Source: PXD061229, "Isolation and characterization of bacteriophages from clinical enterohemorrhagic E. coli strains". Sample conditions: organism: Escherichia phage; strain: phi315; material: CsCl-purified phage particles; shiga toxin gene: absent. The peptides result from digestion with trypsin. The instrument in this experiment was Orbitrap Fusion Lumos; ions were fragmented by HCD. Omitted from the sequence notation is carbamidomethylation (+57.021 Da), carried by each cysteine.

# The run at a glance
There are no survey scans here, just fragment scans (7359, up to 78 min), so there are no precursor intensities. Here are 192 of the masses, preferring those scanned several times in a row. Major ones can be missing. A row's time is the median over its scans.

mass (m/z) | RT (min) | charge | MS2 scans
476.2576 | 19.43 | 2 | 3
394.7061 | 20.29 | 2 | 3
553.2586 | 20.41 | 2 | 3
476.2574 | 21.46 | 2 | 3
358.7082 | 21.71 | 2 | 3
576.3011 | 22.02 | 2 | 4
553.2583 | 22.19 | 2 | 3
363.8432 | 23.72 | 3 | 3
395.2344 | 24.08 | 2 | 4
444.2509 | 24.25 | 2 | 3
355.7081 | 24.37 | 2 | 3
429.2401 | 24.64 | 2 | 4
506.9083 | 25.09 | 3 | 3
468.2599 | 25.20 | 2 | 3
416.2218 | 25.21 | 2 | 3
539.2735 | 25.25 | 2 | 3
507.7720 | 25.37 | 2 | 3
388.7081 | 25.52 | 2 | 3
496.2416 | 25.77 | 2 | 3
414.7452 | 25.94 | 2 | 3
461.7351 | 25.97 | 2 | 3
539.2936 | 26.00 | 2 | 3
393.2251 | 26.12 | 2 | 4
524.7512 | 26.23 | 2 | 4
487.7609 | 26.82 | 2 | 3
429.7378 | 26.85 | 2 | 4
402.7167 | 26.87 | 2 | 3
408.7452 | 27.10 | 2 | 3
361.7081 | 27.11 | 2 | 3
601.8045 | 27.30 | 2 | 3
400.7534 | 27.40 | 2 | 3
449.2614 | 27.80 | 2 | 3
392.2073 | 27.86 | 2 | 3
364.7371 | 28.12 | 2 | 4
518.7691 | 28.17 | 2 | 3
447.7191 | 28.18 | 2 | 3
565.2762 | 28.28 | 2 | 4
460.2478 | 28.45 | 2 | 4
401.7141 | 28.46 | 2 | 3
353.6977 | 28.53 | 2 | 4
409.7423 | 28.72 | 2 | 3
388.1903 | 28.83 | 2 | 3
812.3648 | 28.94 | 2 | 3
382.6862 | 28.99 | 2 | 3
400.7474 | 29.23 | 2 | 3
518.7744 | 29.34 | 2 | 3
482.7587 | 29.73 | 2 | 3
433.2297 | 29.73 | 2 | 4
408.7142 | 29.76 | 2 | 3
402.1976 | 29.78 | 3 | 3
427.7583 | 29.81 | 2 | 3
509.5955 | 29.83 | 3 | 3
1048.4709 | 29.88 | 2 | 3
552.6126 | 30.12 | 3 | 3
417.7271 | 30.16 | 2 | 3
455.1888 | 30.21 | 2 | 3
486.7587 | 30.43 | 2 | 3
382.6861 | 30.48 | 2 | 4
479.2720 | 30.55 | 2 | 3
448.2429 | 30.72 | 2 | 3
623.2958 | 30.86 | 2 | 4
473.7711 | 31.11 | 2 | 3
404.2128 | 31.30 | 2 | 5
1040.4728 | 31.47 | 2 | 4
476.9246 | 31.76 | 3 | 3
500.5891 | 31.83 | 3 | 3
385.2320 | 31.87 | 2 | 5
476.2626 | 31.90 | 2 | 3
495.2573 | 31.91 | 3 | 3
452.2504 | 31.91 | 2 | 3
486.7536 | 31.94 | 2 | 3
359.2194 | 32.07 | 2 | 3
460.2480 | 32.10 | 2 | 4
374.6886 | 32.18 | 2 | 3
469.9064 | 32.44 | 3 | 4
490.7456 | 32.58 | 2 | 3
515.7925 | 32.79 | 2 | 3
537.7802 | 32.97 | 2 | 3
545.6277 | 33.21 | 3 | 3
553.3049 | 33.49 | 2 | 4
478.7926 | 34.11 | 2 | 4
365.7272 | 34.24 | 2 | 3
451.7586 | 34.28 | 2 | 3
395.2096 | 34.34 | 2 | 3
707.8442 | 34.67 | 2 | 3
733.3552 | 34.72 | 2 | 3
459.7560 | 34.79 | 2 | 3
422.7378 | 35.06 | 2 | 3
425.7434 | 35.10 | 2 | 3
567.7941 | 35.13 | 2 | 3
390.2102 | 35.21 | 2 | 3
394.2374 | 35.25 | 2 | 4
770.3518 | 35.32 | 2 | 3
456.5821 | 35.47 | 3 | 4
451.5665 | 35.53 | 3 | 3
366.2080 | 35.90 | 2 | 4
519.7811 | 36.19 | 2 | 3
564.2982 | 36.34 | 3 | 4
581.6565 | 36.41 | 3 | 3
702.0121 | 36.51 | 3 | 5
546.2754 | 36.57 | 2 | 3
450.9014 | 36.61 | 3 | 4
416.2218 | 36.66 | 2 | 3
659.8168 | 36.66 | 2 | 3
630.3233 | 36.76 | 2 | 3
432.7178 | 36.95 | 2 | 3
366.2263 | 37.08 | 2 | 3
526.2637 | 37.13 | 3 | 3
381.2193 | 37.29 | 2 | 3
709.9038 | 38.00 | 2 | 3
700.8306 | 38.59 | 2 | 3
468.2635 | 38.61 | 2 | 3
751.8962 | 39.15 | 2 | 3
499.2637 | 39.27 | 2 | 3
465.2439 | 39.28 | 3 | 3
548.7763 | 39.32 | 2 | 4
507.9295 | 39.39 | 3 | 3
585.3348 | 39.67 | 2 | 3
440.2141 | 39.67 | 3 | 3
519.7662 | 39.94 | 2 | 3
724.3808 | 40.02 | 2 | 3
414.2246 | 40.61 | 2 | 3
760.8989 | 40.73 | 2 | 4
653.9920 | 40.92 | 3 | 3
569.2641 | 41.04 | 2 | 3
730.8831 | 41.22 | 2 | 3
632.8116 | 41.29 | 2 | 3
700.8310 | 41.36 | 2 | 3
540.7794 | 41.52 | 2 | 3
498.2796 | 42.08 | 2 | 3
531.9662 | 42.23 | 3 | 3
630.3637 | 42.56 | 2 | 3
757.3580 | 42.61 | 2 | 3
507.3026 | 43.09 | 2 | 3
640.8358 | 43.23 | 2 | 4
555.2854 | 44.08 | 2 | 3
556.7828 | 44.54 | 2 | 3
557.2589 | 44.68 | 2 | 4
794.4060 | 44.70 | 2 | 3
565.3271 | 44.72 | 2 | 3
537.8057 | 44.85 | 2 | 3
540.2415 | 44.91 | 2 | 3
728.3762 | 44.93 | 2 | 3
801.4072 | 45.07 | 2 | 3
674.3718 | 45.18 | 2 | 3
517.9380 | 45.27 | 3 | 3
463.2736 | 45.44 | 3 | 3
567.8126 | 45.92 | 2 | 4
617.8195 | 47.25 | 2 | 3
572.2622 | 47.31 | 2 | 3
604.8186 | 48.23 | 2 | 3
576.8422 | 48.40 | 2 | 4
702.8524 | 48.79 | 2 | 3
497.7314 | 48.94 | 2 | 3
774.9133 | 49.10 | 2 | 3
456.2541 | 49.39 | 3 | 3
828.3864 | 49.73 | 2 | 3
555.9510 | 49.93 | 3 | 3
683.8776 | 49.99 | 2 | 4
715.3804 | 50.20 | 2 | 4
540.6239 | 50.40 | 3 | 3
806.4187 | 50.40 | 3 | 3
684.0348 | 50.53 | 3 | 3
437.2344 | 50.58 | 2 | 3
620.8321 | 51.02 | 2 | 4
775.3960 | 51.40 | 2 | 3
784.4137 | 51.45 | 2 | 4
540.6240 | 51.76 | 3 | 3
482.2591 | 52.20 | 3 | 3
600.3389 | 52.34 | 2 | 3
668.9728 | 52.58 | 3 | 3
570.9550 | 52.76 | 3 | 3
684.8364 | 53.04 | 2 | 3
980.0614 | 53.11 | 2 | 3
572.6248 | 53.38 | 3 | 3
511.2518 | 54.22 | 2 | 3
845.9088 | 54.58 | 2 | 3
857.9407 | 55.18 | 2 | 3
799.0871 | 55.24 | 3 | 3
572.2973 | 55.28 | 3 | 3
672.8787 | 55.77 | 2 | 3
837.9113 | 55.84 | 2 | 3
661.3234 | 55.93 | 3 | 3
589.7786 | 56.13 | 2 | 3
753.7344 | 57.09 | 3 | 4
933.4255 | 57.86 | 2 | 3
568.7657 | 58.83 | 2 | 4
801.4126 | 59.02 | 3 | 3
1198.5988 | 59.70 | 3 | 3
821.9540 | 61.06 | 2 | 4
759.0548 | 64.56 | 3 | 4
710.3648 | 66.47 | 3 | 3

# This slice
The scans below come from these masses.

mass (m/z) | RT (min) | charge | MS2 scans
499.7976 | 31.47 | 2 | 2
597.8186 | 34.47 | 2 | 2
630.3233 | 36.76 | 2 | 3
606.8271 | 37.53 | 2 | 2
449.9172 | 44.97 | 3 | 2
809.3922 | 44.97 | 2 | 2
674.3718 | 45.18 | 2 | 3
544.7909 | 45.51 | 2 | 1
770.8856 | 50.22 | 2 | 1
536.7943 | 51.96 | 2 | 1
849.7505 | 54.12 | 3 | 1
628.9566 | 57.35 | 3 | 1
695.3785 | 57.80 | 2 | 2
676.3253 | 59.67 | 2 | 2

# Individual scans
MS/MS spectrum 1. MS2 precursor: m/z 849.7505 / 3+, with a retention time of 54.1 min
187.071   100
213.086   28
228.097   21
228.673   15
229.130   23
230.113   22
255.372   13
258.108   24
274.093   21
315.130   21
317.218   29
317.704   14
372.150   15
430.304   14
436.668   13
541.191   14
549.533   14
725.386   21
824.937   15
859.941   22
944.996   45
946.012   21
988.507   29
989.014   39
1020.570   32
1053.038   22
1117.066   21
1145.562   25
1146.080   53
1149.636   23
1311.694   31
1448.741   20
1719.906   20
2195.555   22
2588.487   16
ID: DAAGGAESGLAAQHYQSFVEQLGIK (near certain)
Fragment ions:
ion	m/z
y(3)	317.218
y(4)	430.304
y(9)	1020.570
y(11)	1311.694
y(12)	1448.741
y(15)++	859.941
y(17)++	944.996
y(18)++	988.507
y(19)++	1053.038
y(21)++	1117.066
y(22)++	1145.562
b(2)	187.071
b(3)	258.108
b(4)	315.130
b(5)	372.150
a(3)	230.113
y(18)++ M+1	989.014

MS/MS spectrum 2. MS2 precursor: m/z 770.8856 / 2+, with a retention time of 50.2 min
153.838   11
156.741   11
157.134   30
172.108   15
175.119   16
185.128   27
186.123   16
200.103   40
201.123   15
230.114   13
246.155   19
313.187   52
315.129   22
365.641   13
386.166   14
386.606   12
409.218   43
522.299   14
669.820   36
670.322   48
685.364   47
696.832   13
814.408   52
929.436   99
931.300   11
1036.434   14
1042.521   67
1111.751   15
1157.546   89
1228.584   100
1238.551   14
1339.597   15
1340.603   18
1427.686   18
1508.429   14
ID: IAQADLDEYLYAR (near certain)
Fragment ions:
ion	m/z
y(1)	175.119
y(2)	246.155
y(3)	409.218
y(4)	522.299
y(5)	685.364
y(6)	814.408
y(7)	929.436
y(8)	1042.521
y(9)	1157.546
y(10)	1228.584
y(12)	1427.686
b(2)	185.128
b(3)	313.187
y(11)-H2O++	669.820
a(2)	157.134
internal-AQ-CO	172.108
internal-AQ	200.103
internal-QAD	315.129
internal-AQAD	386.166
y(11)-H2O++ M+1	670.322

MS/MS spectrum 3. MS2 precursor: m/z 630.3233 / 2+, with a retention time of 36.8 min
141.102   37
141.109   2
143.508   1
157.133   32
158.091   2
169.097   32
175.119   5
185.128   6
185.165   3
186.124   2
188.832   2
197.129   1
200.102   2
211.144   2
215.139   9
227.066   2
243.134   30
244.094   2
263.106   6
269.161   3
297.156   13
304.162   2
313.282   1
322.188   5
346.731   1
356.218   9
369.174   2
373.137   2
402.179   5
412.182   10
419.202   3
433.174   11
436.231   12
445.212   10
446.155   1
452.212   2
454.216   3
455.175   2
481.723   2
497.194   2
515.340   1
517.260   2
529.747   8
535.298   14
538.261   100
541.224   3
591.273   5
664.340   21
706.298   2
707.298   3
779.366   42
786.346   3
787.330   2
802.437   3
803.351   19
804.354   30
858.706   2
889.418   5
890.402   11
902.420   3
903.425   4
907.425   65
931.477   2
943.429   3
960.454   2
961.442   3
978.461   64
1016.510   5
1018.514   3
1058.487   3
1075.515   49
ID: AIPAQDEVNFR (near certain)
Fragment ions:
ion	m/z
y(1)	175.119
y(2)	322.188
y(3)	436.231
y(4)	535.298
y(5)	664.340
y(6)	779.366
y(7)	907.425
y(7)++	454.216
y(8)	978.461
y(9)	1075.515
y(9)++	538.261
b(2)	185.128
y(1)-NH3	158.091
y(3)-NH3	419.202
y(7)-H2O	889.418
y(7)-NH3	890.402
y(7)-H2O++	445.212
y(8)-H2O	960.454
y(8)-NH3	961.442
y(9)-NH3	1058.487
y(9)-NH3++	529.747
a(2)	157.133
internal-PA-CO	141.102
internal-PA	169.097
internal-AQ	200.102
internal-IP	211.144
internal-QD	244.094
internal-PAQ	297.156
internal-QDE	373.137
internal-PAQD	412.182
internal-PAQDE	541.224

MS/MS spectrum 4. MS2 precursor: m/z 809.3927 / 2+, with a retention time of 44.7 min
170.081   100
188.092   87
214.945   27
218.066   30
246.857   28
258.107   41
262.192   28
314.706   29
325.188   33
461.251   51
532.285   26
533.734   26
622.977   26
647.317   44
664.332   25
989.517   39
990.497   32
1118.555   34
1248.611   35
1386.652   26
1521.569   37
ID: EAGLEESGVVDAWQK (very likely)
Fragment ions:
ion	m/z
y(3)	461.251
y(4)	532.285
y(5)	647.317
y(9)	989.517
y(10)	1118.555
b(3)	258.107

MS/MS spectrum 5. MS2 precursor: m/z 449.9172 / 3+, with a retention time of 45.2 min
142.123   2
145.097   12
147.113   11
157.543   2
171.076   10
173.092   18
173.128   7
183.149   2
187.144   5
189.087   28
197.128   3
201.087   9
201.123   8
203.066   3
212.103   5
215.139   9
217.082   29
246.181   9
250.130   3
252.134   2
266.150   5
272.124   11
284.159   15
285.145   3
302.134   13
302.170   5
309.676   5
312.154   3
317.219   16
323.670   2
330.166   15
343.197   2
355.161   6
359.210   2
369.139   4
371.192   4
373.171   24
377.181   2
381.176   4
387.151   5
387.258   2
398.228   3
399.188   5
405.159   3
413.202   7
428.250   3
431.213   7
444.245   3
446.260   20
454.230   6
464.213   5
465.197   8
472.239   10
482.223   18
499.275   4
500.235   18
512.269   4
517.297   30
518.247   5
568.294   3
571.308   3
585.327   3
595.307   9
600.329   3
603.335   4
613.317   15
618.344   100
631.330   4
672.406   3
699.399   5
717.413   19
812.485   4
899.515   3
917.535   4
ID: SEITSLVTAEAVK (near certain)
Fragment ions:
ion	m/z
y(1)	147.113
y(2)	246.181
y(3)	317.219
y(4)	446.260
y(5)	517.297
y(6)	618.344
y(6)++	309.676
y(7)	717.413
y(7)++	359.210
y(9)	917.535
b(2)	217.082
b(3)	330.166
b(4)	431.213
b(5)	518.247
b(6)	631.330
y(4)-H2O	428.250
y(6)-H2O	600.329
y(7)-H2O	699.399
y(8)-H2O	812.485
y(9)-H2O	899.515
b(3)-H2O	312.154
b(4)-H2O	413.202
b(5)-H2O	500.235
b(6)-H2O	613.317
a(2)	189.087
a(3)	302.170
a(6)	603.335
p-NH3+++	444.245
internal-TA-CO	145.097
internal-TA	173.092
internal-SL-CO	173.128
internal-IT-CO	187.144
internal-IT-H2O	197.128
internal-AE	201.087
internal-SL	201.123
internal-IT	215.139
internal-AEA	272.124
internal-TAE	302.134
internal-AEAV	371.192
internal-TAEA	373.171

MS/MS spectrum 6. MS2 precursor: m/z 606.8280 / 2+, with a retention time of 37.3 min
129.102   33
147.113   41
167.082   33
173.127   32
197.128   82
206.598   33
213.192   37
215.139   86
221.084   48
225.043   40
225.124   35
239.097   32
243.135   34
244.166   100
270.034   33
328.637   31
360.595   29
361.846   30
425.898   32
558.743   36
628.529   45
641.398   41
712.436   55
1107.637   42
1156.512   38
ID: none found

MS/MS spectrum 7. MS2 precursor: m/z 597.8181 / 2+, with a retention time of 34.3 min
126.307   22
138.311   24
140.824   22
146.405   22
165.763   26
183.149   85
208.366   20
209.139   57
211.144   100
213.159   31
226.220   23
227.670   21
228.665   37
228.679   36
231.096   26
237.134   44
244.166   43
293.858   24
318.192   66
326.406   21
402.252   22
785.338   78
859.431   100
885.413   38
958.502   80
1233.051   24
ID: HVVPMDVIER (toss-up)
Fragment ions:
ion	m/z
y(7)	859.431
y(8)	958.502
b(2)	237.134
b(3)-H2O	318.192
a(2)	209.139

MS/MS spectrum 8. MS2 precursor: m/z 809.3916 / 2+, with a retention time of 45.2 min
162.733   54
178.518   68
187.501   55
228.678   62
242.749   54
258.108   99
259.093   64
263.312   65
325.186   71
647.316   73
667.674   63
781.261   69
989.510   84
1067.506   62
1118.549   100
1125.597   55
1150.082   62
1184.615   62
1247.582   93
Same precursor as scan 4. The peaks in common include that scan's b(3), y(5), y(9) and y(10).
ID: EAGLEESGVVDAWQK (very likely)
Fragment ions:
ion	m/z
y(5)	647.316
y(9)	989.510
y(10)	1118.549
y(11)	1247.582
b(3)	258.108

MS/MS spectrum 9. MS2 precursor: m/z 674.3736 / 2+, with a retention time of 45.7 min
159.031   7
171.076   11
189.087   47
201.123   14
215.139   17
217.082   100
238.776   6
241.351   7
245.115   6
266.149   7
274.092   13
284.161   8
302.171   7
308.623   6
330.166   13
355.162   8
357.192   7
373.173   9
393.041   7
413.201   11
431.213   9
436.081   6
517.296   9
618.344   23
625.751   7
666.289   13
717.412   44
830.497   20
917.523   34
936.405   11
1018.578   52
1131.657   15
Same neutral mass as scan 5, in a different charge state and at about the same time. Recurring here: that scan's b(2), b(3), b(4), y(5), y(6), y(7) and y(9).
ID: SEITSLVTAEAVK (near certain)
Fragment ions:
ion	m/z
y(5)	517.296
y(6)	618.344
y(7)	717.412
y(8)	830.497
y(9)	917.523
y(10)	1018.578
y(11)	1131.657
b(2)	217.082
b(3)	330.166
b(4)	431.213
b(4)-H2O	413.201
a(2)	189.087
a(3)	302.171
internal-SL	201.123
internal-IT	215.139
internal-TAEA	373.173

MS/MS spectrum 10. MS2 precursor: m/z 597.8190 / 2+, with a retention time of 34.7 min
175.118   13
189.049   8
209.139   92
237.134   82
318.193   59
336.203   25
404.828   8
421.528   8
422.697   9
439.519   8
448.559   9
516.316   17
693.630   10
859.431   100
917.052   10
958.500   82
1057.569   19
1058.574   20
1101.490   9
ID: HVVPMDVIER (near certain)
Fragment ions:
ion	m/z
y(1)	175.118
y(4)	516.316
y(7)	859.431
y(8)	958.500
y(9)	1057.569
b(2)	237.134
b(3)	336.203
b(3)-H2O	318.193
a(2)	209.139
y(9) M+1	1058.574

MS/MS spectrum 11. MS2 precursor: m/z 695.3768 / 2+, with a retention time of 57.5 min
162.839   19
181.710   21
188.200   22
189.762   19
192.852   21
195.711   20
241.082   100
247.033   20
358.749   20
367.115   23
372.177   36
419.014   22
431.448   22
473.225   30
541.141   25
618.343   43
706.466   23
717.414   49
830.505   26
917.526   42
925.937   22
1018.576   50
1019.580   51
Against scan 9, the neutral mass is about 42.01 Da heavier. Shared peaks include that scan's y(6), y(7), y(8), y(9) and y(10). Shifted by that mass: that scan's b(3) to 372.177, b(4) to 473.225.
ID: [Acetyl]-SEITSLVTAEAVK (very likely)
Fragment ions:
ion	m/z
y(6)	618.343
y(7)	717.414
y(8)	830.505
y(9)	917.526
y(10)	1018.576
b(3)	372.177
b(4)	473.225
b(2)-H2O	241.082
y(10) M+1	1019.580

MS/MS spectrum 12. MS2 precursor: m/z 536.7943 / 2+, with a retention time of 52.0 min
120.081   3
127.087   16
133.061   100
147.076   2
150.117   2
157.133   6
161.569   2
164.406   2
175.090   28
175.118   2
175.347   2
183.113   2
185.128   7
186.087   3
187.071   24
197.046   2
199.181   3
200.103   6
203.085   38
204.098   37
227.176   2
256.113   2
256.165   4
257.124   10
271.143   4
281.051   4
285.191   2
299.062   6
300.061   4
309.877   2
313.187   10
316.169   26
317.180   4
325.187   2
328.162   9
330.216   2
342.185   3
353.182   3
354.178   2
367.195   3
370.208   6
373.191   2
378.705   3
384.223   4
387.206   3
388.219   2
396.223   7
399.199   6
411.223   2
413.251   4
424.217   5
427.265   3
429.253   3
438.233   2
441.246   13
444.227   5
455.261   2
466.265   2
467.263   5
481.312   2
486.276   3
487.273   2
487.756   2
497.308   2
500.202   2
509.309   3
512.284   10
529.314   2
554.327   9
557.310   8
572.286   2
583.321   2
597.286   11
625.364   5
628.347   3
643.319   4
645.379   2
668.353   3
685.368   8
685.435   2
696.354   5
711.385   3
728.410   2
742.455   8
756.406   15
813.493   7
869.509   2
ID: AMLLGAQALAN (near certain)
Fragment ions:
ion	m/z
y(1)	133.061
y(2)	204.098
y(3)	317.180
y(4)	388.219
b(2)	203.085
b(3)	316.169
b(4)	429.253
b(5)	486.276
b(6)	557.310
b(7)	685.368
b(8)	756.406
y(2)-H2O	186.087
y(2)-NH3	187.071
y(4)-H2O	370.208
a(2)	175.090
a(6)	529.314
a(8)	728.410
internal-AL-CO	157.133
internal-AL	185.128
internal-LL-CO	199.181
internal-AQ	200.103
internal-LL	227.176
internal-ALA	256.165
internal-GAQ	257.124
internal-QAL	313.187
internal-GAQA	328.162
internal-AQAL	384.223

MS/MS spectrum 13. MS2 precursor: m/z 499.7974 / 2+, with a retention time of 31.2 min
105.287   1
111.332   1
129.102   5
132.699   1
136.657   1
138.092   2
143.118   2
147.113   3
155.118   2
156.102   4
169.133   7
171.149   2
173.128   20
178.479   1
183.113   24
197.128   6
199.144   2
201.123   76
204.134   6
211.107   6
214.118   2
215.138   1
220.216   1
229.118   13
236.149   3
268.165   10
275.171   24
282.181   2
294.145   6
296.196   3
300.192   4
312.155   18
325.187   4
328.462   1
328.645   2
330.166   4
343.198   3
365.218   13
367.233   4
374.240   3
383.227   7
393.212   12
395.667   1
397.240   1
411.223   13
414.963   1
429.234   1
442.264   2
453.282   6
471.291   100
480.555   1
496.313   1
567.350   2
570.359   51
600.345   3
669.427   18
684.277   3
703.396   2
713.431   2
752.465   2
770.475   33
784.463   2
ID: EVTVVPVAGK (near certain)
Fragment ions:
ion	m/z
y(1)	147.113
y(2)	204.134
y(3)	275.171
y(4)	374.240
y(5)	471.291
y(5)++	236.149
y(6)	570.359
y(7)	669.427
y(8)	770.475
b(2)	229.118
b(3)	330.166
b(4)	429.234
y(1)-H2O	129.102
y(8)-H2O	752.465
b(2)-H2O	211.107
b(3)-H2O	312.155
b(4)-H2O	411.223
a(2)	201.123
internal-VP-CO	169.133
internal-VV-CO	171.149
internal-VP	197.128
internal-VV	199.144
internal-PVA	268.165
internal-VTV-H2O	282.181
internal-VVP	296.196
internal-VTV	300.192
internal-PVAG	325.187
internal-VPVA	367.233

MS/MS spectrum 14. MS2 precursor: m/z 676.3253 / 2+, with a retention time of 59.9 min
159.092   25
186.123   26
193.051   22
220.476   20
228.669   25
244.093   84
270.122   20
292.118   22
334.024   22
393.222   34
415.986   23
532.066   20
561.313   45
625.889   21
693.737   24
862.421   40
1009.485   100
ID: NEVFWDWLSR (very likely)
Fragment ions:
ion	m/z
y(4)	561.313
y(6)	862.421
y(7)	1009.485
b(2)	244.093
immonium W	159.092

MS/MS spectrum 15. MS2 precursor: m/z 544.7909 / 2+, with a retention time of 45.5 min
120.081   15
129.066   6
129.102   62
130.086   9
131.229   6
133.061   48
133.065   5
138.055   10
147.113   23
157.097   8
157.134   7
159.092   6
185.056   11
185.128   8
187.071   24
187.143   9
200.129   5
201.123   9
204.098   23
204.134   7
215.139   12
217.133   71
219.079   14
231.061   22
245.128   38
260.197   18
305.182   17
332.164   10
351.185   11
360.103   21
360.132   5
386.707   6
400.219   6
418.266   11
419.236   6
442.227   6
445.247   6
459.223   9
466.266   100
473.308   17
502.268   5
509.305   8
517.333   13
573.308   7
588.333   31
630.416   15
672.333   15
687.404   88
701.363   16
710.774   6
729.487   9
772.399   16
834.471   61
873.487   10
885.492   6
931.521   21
Against scan 12, the neutral mass is about 15.99 Da heavier. Recurring here: scan 12's y(1) and y(2). Shifted by that mass: that scan's b(2) to 219.079, b(3) to 332.164, b(4) to 445.247, b(5) to 502.268, b(6) to 573.308.
ID: AM[Oxidation]LLGAQALAN (near certain)
Fragment ions:
ion	m/z
y(1)	133.061
y(2)	204.098
b(2)	219.079
b(3)	332.164
b(4)	445.247
b(5)	502.268
b(6)	573.308
b(7)	701.363
b(8)	772.399
b(9)	885.492
y(2)-NH3	187.071
b(6)-CH4SO	509.305

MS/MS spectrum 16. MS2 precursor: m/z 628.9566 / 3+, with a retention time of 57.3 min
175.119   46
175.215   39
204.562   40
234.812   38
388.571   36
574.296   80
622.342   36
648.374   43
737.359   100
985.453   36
ID: WPLAELCDYYNDAVR (likely)
Fragment ions:
ion	m/z
y(1)	175.119
y(5)	574.296
y(6)	737.359
b(8)	985.453

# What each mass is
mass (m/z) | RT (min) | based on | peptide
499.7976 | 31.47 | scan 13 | EVTVVPVAGK
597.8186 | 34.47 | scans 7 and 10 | HVVPMDVIER
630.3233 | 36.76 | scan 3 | AIPAQDEVNFR
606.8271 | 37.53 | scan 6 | unknown
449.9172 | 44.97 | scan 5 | SEITSLVTAEAVK
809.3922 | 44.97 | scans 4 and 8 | EAGLEESGVVDAWQK
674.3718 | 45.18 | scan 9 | SEITSLVTAEAVK
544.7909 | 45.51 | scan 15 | AM[Oxidation]LLGAQALAN
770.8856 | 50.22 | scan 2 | IAQADLDEYLYAR
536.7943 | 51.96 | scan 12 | AMLLGAQALAN
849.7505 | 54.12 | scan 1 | DAAGGAESGLAAQHYQSFVEQLGIK
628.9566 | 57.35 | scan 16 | WPLAELCDYYNDAVR (uncertain)
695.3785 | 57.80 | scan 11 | [Acetyl]-SEITSLVTAEAVK
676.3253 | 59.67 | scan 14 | NEVFWDWLSR